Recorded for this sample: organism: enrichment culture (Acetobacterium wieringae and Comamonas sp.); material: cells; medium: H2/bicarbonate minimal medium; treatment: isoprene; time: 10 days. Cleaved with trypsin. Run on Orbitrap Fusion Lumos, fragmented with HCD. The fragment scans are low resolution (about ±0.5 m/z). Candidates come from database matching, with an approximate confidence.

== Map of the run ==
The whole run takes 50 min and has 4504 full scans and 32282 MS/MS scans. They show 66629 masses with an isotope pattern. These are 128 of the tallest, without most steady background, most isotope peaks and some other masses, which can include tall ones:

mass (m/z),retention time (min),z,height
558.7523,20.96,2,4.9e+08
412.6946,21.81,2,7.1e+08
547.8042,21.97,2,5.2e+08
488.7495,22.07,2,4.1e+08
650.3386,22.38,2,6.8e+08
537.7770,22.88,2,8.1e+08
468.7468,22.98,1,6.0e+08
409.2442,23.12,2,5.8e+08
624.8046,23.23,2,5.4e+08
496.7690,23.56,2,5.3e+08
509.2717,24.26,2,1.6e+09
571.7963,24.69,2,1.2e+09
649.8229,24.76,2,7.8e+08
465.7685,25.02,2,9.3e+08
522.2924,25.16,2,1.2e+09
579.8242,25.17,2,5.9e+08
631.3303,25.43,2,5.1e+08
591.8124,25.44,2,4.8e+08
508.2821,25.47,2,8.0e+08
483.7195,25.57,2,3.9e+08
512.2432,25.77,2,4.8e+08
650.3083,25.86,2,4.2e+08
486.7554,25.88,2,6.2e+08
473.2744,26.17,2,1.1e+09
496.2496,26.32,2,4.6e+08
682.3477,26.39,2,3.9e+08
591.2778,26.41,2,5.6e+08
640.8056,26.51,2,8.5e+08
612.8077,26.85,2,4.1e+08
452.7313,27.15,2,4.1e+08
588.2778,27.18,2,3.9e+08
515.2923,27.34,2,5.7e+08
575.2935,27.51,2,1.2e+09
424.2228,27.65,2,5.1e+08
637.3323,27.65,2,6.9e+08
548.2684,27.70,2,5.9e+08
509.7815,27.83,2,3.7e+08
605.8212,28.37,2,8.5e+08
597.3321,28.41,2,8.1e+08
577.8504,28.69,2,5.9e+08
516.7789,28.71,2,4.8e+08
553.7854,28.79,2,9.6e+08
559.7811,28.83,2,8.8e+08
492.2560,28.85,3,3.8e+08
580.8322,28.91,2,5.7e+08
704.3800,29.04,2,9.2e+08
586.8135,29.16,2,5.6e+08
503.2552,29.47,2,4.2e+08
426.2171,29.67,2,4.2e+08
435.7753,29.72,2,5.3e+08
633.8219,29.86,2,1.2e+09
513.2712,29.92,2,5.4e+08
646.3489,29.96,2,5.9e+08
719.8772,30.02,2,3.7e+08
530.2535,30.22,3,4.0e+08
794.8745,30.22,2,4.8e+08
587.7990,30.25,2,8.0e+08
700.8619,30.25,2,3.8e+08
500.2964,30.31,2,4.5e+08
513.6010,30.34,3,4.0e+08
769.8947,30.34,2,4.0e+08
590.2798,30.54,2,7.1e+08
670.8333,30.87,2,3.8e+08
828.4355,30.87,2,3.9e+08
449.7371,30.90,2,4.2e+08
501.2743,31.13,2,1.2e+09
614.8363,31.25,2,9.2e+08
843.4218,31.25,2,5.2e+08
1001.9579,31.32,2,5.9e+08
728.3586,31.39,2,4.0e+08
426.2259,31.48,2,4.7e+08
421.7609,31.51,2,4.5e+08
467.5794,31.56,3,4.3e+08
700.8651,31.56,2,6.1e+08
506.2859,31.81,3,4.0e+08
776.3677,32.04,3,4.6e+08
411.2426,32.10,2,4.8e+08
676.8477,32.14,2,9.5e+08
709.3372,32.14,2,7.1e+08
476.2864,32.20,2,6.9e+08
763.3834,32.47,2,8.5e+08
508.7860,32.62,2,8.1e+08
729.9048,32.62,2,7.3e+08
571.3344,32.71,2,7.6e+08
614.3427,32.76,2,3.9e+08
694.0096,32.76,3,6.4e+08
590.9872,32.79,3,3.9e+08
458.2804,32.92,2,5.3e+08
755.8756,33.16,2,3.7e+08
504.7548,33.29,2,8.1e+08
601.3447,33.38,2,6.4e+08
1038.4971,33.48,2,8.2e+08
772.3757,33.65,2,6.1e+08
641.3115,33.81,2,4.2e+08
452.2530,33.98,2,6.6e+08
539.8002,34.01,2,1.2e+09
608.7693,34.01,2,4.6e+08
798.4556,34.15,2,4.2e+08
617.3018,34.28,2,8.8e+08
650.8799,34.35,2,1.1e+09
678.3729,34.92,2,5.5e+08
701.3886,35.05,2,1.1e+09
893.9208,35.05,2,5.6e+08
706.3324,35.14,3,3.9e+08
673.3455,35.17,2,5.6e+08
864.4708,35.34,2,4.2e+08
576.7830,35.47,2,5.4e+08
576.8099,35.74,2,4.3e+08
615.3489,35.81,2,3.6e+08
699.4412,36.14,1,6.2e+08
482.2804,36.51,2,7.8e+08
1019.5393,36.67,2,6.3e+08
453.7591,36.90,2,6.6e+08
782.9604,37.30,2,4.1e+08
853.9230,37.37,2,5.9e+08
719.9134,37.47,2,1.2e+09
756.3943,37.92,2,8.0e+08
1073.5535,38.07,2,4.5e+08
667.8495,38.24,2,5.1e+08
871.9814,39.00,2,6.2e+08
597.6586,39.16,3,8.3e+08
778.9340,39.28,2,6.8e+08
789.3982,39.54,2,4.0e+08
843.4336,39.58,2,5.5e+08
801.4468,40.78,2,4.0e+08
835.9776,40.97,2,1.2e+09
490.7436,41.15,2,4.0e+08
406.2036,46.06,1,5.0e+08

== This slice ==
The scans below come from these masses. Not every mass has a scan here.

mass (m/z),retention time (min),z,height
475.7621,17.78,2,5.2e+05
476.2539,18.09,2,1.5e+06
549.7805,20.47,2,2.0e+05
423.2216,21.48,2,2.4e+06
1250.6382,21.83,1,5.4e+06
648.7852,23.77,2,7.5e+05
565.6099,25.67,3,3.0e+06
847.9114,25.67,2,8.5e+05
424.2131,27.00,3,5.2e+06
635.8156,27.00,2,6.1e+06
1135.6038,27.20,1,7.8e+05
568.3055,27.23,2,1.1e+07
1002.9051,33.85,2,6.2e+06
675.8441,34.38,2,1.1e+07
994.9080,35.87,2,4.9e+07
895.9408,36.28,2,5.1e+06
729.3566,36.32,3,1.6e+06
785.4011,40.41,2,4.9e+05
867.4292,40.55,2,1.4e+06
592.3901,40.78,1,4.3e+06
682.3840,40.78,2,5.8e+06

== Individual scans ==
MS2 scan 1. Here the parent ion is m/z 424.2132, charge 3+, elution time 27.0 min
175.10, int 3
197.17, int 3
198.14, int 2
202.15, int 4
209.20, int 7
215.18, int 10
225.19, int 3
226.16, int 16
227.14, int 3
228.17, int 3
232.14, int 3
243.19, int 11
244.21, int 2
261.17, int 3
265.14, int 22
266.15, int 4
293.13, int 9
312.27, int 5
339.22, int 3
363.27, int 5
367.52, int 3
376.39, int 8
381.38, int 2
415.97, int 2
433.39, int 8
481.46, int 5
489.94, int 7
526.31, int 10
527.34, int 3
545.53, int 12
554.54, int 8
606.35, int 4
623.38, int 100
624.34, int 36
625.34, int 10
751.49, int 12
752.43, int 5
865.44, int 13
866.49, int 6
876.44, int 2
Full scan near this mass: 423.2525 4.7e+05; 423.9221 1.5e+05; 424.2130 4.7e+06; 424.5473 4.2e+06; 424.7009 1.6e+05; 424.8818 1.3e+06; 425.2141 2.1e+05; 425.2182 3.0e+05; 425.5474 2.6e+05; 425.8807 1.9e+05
Proposed sequence: YEINKPYMGR, 99%
Annotated peaks: 623.38 [y5+]; 624.34 [y5+ iso1]; 265.14 [a2+]; 865.44 [y7+]; 751.49 [y6+]; 545.53 [y9-H2O++]; 215.18 [y2-NH3+]; 526.31 [y4+]; 293.13 [b2+]; 376.39 [y6++]; 554.54 [y9++]; 433.39 [y7++]; 489.94 [y8++]; 866.49 [y7+ iso1]; 752.43 [y6+ iso1]; 363.27 [y3+]; 312.27 [y5++]; 606.35 [y5-NH3+]; 527.34 [y4+ iso1]; 232.14 [y2+]; 175.10 [y1+]

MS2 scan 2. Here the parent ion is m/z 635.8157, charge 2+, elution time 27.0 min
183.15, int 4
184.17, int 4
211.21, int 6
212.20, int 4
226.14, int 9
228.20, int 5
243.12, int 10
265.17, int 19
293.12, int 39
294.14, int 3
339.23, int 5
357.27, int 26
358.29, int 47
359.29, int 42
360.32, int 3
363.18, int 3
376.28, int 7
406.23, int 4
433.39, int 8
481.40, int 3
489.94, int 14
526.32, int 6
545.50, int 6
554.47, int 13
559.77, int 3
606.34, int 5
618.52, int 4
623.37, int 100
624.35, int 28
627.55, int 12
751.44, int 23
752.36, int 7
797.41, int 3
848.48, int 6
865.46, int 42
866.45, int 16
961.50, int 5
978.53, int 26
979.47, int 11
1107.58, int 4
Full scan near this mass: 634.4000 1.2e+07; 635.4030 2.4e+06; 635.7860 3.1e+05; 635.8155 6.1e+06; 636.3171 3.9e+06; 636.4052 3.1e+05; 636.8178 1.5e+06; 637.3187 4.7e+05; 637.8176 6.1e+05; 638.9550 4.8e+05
Same neutral mass as scan 1, at another charge and at about the same time. The peaks in common include scan 1's y4+, y5+, y6+, y6++, y7+, y7++, y8++ and y9++.
Proposed sequence: YEINKPYMGR, 99%
Annotated peaks: 623.37 [y5+]; 865.46 [y7+]; 293.12 [b2+]; 624.35 [y5+ iso1]; 978.53 [y8+]; 751.44 [y6+]; 265.17 [a2+]; 866.45 [y7+ iso1]; 489.94 [y8++]; 554.47 [y9++]; 979.47 [y8+ iso1]; 433.39 [y7++]; 376.28 [y6++]; 752.36 [y6+ iso1]; 848.48 [y7-NH3+]; 526.32 [y4+]; 961.50 [y8-NH3+]; 606.34 [y5-NH3+]; 406.23 [b3+]; 1107.58 [y9+]; 363.18 [y3+]

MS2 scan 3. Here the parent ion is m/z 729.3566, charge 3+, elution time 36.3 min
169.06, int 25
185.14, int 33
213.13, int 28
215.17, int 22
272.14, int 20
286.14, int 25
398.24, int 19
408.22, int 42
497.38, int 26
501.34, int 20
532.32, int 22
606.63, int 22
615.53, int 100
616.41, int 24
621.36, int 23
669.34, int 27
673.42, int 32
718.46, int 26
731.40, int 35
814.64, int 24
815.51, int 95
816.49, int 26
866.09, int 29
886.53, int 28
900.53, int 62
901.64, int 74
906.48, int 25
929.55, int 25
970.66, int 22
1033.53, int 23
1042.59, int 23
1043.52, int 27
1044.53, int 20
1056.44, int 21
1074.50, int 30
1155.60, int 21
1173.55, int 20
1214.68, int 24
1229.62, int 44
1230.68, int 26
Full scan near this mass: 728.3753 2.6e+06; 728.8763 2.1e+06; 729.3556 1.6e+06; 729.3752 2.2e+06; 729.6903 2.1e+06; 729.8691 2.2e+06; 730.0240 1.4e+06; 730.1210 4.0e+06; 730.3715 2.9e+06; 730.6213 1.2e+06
Proposed sequence: IDGVASMIELNHGLDGEPYR, 90%
Annotated peaks: 901.64 [y16++]; 866.09 [y15++]; 669.34 [b13++]; 1043.52 [y9+]; 718.46 [y6-H2O+]; 286.14 [b3+]; 906.48 [y8+]; 621.36 [y5+]; 970.66 [y18-H2O++]; 1044.53 [y9+ iso1]

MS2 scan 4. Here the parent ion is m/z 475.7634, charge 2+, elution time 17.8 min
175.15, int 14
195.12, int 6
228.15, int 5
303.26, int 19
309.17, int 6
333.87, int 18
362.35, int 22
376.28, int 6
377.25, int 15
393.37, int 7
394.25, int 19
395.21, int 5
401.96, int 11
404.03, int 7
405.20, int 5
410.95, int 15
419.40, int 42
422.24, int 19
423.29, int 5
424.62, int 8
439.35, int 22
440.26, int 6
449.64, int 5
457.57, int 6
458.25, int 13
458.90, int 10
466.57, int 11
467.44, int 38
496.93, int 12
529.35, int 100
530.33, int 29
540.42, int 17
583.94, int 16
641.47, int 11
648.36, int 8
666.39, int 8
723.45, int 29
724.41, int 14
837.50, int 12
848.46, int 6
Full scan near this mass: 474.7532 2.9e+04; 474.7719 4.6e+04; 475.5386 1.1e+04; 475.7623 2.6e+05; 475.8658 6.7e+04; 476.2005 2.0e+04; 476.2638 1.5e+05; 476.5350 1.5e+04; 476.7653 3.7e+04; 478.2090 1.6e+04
Proposed sequence: LNGHPEKR, 99%
Annotated peaks: 529.35 [y4+]; 419.40 [y7++]; 530.33 [y4+ iso1]; 723.45 [y6+]; 362.35 [y6++]; 303.26 [y2+]; 422.24 [b4+]; 394.25 [a4+]; 333.87 [y5++]; 724.41 [y6+ iso1]; 175.15 [y1+]; 837.50 [y7+]; 648.36 [b6+]; 666.39 [y5+]; 228.15 [b2+]; 423.29 [b4+ iso1]

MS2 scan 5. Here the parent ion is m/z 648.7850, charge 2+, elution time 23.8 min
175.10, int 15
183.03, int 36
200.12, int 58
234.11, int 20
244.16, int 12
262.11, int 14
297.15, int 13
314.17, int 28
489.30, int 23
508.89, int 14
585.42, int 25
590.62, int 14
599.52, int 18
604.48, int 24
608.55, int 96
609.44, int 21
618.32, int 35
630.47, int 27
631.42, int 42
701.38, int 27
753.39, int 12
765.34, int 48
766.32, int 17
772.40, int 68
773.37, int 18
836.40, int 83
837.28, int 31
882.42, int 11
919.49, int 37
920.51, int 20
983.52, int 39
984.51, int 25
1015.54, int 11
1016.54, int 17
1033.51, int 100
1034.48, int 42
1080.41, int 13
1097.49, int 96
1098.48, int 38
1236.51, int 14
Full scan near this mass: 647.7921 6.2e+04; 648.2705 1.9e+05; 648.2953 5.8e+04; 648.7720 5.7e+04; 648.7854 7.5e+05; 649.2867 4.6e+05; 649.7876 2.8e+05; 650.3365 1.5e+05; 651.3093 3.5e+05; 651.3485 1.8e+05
Proposed sequence: AQNFAM(ox)ENAER, 99%
Annotated peaks: 1097.49 [y9+]; 836.40 [y7+]; 200.12 [b2+]; 765.34 [y6+]; 983.52 [y8+]; 1098.48 [y9+ iso1]; 183.03 [b2-NH3+]; 618.32 [y5+]; 837.28 [y7+ iso1]; 314.17 [b3+]; 984.51 [y8+ iso1]; 604.48 [y10-H2O++]; 489.30 [y4+]; 766.32 [y6+ iso1]; 175.10 [y1+]; 297.15 [b3-NH3+]; 1080.41 [y9-NH3+]

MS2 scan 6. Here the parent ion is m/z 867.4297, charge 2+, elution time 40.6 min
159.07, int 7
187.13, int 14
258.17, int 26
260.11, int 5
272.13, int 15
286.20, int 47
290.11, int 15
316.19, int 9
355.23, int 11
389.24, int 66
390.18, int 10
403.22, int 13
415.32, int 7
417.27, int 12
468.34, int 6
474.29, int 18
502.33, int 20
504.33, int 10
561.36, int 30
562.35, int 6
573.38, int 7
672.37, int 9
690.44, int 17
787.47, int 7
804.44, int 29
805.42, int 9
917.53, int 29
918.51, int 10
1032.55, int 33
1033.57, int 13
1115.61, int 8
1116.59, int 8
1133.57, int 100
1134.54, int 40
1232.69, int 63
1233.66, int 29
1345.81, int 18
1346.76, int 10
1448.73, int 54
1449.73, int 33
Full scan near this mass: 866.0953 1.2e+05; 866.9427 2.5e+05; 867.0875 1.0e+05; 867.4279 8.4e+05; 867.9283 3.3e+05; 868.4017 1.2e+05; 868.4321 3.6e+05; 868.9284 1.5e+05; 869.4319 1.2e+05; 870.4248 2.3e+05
Proposed sequence: VWCIVTDLNEGSGNVK, 99%
Annotated peaks: 1133.57 [y11+]; 389.24 [b3+]; 1232.69 [y12+]; 1448.73 [y14+]; 286.20 [b2+]; 1134.54 [y11+ iso1]; 1449.73 [y14+ iso1]; 1032.55 [y10+]; 561.36 [y6+]; 917.53 [y9+]; 1233.66 [y12+ iso1]; 804.44 [y8+]; 258.17 [a2+]; 502.33 [b4+]; 474.29 [a4+]; 1345.81 [y13+]; 690.44 [y7+]; 1033.57 [y10+ iso1]; 417.27 [y4+]; 504.33 [y5+]; 1346.76 [y13+ iso1]; 390.18 [b3+ iso1]; 918.51 [y9+ iso1]; 805.42 [y8+ iso1]; 672.37 [y7-H2O+]; 1116.59 [y11-NH3+]; 1115.61 [y11-H2O+]; 573.38 [a5+]; 787.47 [y8-NH3+]; 159.07 [immonium W]; 562.35 [y6+ iso1]

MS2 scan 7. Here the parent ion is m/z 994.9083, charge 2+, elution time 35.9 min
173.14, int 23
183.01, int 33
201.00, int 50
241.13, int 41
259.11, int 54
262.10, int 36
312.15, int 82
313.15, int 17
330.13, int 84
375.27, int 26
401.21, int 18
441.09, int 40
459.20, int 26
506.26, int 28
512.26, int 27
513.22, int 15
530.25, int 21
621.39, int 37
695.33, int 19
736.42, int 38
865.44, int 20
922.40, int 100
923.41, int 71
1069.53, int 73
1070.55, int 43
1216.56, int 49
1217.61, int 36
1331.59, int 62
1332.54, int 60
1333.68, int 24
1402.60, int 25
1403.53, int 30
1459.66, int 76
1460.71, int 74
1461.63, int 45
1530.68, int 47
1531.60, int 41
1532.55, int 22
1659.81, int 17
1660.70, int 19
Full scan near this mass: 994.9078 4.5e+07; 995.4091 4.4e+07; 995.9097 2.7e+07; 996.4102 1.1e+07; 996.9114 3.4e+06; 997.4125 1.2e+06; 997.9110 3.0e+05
Proposed sequence: EAEEAGADFFGEDDMIDK, 99%
Annotated peaks: 922.40 [y8+]; 330.13 [b3+]; 312.15 [b3-H2O+]; 1459.66 [y13+]; 1460.71 [y13+ iso1]; 1069.53 [y9+]; 923.41 [y8+ iso1]; 1331.59 [y11+]; 1332.54 [y11+ iso1]; 201.00 [b2+]; 1216.56 [y10+]; 1530.68 [y14+]; 1070.55 [y9+ iso1]; 1531.60 [y14+ iso1]; 736.42 [y6+]; 621.39 [y5+]; 262.10 [y2+]; 1217.61 [y10+ iso1]; 506.26 [y4+]; 512.26 [b5-H2O+]; 375.27 [y3+]; 459.20 [b4+]; 1402.60 [y12+]; 173.14 [a2+]; 530.25 [b5+]; 865.44 [y7+]; 1660.70 [y15+ iso1]; 1659.81 [y15+]

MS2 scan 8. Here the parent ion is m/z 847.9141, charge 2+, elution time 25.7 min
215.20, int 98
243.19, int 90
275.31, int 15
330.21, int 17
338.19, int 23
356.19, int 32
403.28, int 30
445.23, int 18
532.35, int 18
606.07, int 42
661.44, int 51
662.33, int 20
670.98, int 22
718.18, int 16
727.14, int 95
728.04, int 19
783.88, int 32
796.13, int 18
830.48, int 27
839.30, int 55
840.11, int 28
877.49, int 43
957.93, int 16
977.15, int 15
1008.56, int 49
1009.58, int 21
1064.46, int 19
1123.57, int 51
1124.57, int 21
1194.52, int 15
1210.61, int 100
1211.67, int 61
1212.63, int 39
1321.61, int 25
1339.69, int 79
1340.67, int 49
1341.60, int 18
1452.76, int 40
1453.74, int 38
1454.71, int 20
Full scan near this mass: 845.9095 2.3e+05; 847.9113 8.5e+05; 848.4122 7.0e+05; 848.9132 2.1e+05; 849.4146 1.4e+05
Proposed sequence: EILESDMTDEEKKK, 99%
Annotated peaks: 1210.61 [y10+]; 215.20 [a2+]; 727.14 [y12++]; 243.19 [b2+]; 1339.69 [y11+]; 1211.67 [y10+ iso1]; 839.30 [precursor-H2O++]; 661.44 [y5+]; 1123.57 [y9+]; 1340.67 [y11+ iso1]; 1008.56 [y8+]; 877.49 [y7+]; 606.07 [y10++]; 1452.76 [y12+]; 1453.74 [y12+ iso1]; 783.88 [y13++]; 356.19 [b3+]; 403.28 [y3+]; 1321.61 [y11-H2O+]; 338.19 [b3-H2O+]; 1009.58 [y8+ iso1]; 1124.57 [y9+ iso1]; 662.33 [y5+ iso1]; 532.35 [y4+]; 275.31 [y2+]

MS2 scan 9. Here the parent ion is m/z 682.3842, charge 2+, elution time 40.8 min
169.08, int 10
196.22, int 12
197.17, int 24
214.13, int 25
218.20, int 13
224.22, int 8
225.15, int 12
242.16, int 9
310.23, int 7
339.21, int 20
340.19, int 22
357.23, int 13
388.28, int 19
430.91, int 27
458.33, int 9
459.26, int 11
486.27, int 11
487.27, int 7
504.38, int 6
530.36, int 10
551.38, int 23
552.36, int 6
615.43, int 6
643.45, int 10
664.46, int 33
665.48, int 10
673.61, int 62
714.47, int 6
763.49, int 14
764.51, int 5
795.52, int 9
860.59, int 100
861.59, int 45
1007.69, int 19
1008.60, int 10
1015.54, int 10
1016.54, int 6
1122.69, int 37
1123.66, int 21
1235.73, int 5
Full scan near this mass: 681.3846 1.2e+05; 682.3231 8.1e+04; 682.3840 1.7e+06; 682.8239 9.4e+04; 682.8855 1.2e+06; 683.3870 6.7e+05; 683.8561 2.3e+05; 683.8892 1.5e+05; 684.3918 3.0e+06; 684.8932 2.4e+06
Proposed sequence: QLDFPVLYGIAK, 99%
Annotated peaks: 860.59 [y8+]; 673.61 [precursor-H2O++]; 861.59 [y8+ iso1]; 1122.69 [y10+]; 664.46 [y6+]; 430.91 [y8++]; 214.13 [a2+]; 551.38 [y5+]; 340.19 [b3-NH3+]; 1123.66 [y10+ iso1]; 339.21 [b3-H2O+]; 1007.69 [y9+]; 388.28 [y4+]; 763.49 [y7+]; 357.23 [b3+]; 218.20 [y2+]; 225.15 [b2-NH3+]; 486.27 [b4-H2O+]; 1015.54 [b9-H2O+]; 665.48 [y6+ iso1]; 1008.60 [y9+ iso1]; 795.52 [b7-H2O+]; 242.16 [b2+]; 224.22 [b2-H2O+]; 552.36 [y5+ iso1]; 764.51 [y7+ iso1]; 1235.73 [y11+]

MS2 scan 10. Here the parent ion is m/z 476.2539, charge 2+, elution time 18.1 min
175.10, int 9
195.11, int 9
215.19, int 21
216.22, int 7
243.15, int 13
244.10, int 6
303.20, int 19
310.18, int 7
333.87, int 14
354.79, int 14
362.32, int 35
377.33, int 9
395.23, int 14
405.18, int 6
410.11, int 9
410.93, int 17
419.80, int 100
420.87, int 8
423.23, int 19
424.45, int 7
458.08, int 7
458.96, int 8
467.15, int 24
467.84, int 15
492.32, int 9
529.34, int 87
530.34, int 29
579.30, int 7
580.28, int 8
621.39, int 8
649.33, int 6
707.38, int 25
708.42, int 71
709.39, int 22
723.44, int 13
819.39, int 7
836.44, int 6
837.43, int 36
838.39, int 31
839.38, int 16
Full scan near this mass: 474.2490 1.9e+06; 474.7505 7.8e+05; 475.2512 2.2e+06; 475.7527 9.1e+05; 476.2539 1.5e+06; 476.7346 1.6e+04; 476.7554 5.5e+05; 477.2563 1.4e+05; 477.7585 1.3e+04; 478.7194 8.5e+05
Against scan 4, the neutral mass is about 0.98 Da heavier. Recurring here: scan 4's y1+, y2+, y4+, y5++, y6+, y6++ and y7++.
Proposed sequence: LN(deam)GHPEKR, 99%
Annotated peaks: 419.80 [y7++]; 529.34 [y4+]; 362.32 [y6++]; 838.39 [y7+]; 530.34 [y4+ iso1]; 467.15 [precursor-H2O++]; 303.20 [y2+]; 423.23 [b4+]; 839.38 [y7+ iso1]; 333.87 [y5++]; 395.23 [a4+]; 723.44 [y6+]; 175.10 [y1+]; 621.39 [a6+]; 405.18 [b4-H2O+]

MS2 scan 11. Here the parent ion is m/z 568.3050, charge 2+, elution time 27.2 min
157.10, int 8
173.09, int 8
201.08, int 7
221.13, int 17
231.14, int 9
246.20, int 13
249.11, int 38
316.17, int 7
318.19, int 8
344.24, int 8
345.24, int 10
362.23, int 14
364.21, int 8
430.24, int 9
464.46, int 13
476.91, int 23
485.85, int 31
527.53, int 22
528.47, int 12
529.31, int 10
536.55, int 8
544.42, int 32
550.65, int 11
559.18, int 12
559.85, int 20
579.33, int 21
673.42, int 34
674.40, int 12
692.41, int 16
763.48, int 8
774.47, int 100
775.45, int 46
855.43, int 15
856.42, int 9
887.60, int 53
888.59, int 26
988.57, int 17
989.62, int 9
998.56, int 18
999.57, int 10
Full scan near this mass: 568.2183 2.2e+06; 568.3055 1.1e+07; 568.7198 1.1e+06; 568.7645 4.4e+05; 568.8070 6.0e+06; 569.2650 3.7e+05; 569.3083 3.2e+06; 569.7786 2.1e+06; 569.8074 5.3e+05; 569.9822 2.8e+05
Proposed sequence: M(ox)TLTEAQVVK, 99%
Annotated peaks: 774.47 [y7+]; 887.60 [y8+]; 775.45 [y7+ iso1]; 249.11 [b2+]; 673.42 [y6+]; 544.42 [y5+]; 485.85 [y9-H2O++]; 888.59 [y8+ iso1]; 988.57 [y9+]; 221.13 [a2+]; 362.23 [b3+]; 246.20 [y2+]; 674.40 [y6+ iso1]; 559.18 [precursor-H2O++]; 345.24 [y3+]; 231.14 [b2-H2O+]; 344.24 [b3-H2O+]

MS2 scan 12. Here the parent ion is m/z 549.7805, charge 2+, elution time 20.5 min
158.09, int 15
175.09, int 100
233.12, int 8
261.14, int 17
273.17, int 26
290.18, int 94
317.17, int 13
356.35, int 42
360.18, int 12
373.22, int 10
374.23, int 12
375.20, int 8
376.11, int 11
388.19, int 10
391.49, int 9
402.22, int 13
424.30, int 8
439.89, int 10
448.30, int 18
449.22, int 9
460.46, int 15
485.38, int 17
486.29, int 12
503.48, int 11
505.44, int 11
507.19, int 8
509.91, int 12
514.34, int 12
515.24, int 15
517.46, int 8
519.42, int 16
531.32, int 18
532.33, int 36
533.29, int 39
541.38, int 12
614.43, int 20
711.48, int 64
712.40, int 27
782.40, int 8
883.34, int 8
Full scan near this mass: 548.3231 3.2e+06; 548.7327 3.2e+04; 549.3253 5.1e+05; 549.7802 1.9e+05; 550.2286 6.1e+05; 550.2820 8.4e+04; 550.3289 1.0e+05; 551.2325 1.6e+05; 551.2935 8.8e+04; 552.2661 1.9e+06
Proposed sequence: SDNAPPVKDR, 99%
Annotated peaks: 175.09 [a2+ or y1+]; 290.18 [y2+]; 711.48 [y6+]; 356.35 [y6++]; 712.40 [y6+ iso1]; 273.17 [y2-NH3+]; 614.43 [y5+]; 485.38 [b5+]; 317.17 [b3+]; 360.18 [a4+]; 388.19 [b4+]; 517.46 [y4+]; 782.40 [y7+]

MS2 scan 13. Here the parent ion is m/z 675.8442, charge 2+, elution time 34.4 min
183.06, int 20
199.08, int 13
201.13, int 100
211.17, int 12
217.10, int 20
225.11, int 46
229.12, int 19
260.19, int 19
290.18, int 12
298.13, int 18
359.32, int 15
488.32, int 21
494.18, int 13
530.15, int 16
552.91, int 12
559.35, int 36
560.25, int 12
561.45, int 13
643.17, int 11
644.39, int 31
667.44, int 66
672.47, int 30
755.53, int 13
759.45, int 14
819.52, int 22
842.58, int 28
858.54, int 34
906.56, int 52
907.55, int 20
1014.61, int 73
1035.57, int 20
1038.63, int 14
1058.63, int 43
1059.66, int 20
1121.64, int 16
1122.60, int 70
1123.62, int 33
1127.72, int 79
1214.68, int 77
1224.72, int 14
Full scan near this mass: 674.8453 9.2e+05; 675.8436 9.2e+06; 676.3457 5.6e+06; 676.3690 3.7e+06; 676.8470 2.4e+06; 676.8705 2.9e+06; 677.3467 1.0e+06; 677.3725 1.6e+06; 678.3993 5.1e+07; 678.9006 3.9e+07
Proposed sequence: EVSESM(ox)LAEVLK, 99%
Annotated peaks: 201.13 [a2+]; 1122.60 [y10+]; 906.56 [y8+]; 559.35 [y5+]; 1123.62 [y10+ iso1]; 672.47 [y6+]; 819.52 [y7+]; 488.32 [y4+]; 907.55 [y8+ iso1]; 1035.57 [y9+]; 229.12 [b2+]; 260.19 [y2+]; 298.13 [b3-H2O+]; 359.32 [y3+]; 211.17 [b2-H2O+]; 552.91 [y10-H2O++]; 560.25 [y5+ iso1]

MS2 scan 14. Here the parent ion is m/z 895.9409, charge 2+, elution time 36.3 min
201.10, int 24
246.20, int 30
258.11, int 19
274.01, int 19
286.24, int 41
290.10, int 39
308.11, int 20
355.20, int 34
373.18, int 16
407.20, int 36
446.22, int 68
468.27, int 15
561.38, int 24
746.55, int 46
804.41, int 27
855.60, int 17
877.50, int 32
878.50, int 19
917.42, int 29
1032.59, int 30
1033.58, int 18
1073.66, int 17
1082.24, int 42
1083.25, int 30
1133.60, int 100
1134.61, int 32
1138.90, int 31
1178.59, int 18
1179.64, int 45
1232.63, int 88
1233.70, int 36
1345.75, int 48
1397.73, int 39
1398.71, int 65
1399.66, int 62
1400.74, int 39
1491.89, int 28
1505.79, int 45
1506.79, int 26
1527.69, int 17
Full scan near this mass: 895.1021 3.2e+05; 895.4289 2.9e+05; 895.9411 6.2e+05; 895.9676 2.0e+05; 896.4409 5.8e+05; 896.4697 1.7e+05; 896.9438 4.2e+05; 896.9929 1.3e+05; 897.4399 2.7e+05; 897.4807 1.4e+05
Relative to scan 6, this peptide measures about 57.02 Da heavier. Shared peaks include scan 6's b2+, y6+, y8+, y9+, y10+, y11+, y12+ and y13+. Shifted by that mass: that scan's b3+ to 446.22, y14+ to 1505.79.
Proposed sequence: VWC(cam)IVTDLNEGSGNVK, 99%
Annotated peaks: 1133.60 [y11+]; 1232.63 [y12+]; 446.22 [b3+]; 1345.75 [y13+]; 1505.79 [y14+]; 286.24 [b2+]; 1233.70 [y12+ iso1]; 1134.61 [y11+ iso1]; 246.20 [y2+]; 1032.59 [y10+]; 917.42 [y9+]; 804.41 [y8+]; 1506.79 [y14+ iso1]; 561.38 [y6+]; 258.11 [a2+]; 1033.58 [y10+ iso1]; 1527.69 [b14-H2O+]; 1073.66 [a9+]

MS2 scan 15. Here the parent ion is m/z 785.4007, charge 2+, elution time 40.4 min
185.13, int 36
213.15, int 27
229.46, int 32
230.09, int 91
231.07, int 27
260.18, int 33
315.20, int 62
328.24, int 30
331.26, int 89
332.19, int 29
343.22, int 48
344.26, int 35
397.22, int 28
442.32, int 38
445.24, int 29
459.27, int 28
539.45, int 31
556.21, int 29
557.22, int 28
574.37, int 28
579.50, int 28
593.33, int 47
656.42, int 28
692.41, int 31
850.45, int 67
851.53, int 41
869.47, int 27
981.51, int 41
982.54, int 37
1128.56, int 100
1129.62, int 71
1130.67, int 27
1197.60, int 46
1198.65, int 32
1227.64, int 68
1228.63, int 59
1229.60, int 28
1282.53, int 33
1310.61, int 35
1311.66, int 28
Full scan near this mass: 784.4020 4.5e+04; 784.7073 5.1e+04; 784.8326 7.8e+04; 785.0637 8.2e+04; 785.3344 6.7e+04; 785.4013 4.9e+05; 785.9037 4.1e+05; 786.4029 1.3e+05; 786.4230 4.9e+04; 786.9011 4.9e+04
Proposed sequence: TGAIVFMGTVFDPSK, 99%
Annotated peaks: 1128.56 [y10+]; 230.09 [b3+]; 331.26 [y3+]; 1129.62 [y10+ iso1]; 1227.64 [y11+]; 850.45 [y8+]; 315.20 [a4+]; 1228.63 [y11+ iso1]; 343.22 [b4+]; 593.33 [y5+]; 851.53 [y8+ iso1]; 981.51 [y9+]; 442.32 [b5+]; 692.41 [y6+]; 397.22 [y7++]; 213.15 [b3-NH3+]

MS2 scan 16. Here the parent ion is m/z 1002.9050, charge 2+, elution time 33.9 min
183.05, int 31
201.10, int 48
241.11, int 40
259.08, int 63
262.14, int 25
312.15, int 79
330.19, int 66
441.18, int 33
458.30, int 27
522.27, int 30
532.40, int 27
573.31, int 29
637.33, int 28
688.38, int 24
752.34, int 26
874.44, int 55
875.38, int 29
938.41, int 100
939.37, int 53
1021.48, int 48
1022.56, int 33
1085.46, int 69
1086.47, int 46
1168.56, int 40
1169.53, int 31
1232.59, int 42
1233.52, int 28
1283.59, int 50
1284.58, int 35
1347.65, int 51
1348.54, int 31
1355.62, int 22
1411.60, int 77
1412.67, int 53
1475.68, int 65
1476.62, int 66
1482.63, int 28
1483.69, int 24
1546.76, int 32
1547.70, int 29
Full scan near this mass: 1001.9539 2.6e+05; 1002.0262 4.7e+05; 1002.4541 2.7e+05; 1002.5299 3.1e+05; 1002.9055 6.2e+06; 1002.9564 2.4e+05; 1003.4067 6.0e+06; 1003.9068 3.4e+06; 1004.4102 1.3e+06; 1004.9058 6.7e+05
Relative to scan 7, this peptide measures about 15.99 Da heavier. The peaks in common include scan 7's b2+, b3+ and y2+. Shifted by that mass: that scan's y4+ to 522.27, y5+ to 637.33, y6+ to 752.34, y8+ to 938.41, y9+ to 1085.46.
Proposed sequence: EAEEAGADFFGEDDM(ox)IDK, 99%
Annotated peaks: 938.41 [y8+]; 312.15 [b3-H2O+]; 1085.46 [y9+]; 330.19 [b3+]; 1476.62 [y13+ iso1]; 1475.68 [y13+]; 939.37 [y8+ iso1]; 1347.65 [y11+]; 201.10 [b2+]; 1086.47 [y9+ iso1]; 1232.59 [y10+]; 441.18 [b4-H2O+]; 1546.76 [y14+]; 1348.54 [y11+ iso1]; 183.05 [b2-H2O+]; 522.27 [y4+]; 1547.70 [y14+ iso1]; 1233.52 [y10+ iso1]; 637.33 [y5+]; 752.34 [y6+]; 262.14 [y2+]

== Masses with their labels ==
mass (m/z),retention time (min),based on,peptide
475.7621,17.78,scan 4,LNGHPEKR
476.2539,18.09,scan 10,LN(deam)GHPEKR
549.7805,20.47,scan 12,SDNAPPVKDR
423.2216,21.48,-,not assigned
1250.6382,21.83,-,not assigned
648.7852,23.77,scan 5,AQNFAM(ox)ENAER
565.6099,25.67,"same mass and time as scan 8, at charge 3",EILESDMTDEEKKK
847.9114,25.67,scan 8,EILESDMTDEEKKK
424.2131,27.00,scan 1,YEINKPYMGR
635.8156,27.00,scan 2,YEINKPYMGR
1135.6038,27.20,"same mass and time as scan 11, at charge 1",M(ox)TLTEAQVVK
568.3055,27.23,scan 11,M(ox)TLTEAQVVK
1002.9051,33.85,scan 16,EAEEAGADFFGEDDM(ox)IDK
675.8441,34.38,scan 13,EVSESM(ox)LAEVLK
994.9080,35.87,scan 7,EAEEAGADFFGEDDMIDK
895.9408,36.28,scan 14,VWC(cam)IVTDLNEGSGNVK
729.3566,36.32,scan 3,IDGVASMIELNHGLDGEPYR
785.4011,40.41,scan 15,TGAIVFMGTVFDPSK
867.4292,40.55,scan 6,VWCIVTDLNEGSGNVK
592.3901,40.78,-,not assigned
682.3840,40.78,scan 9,QLDFPVLYGIAK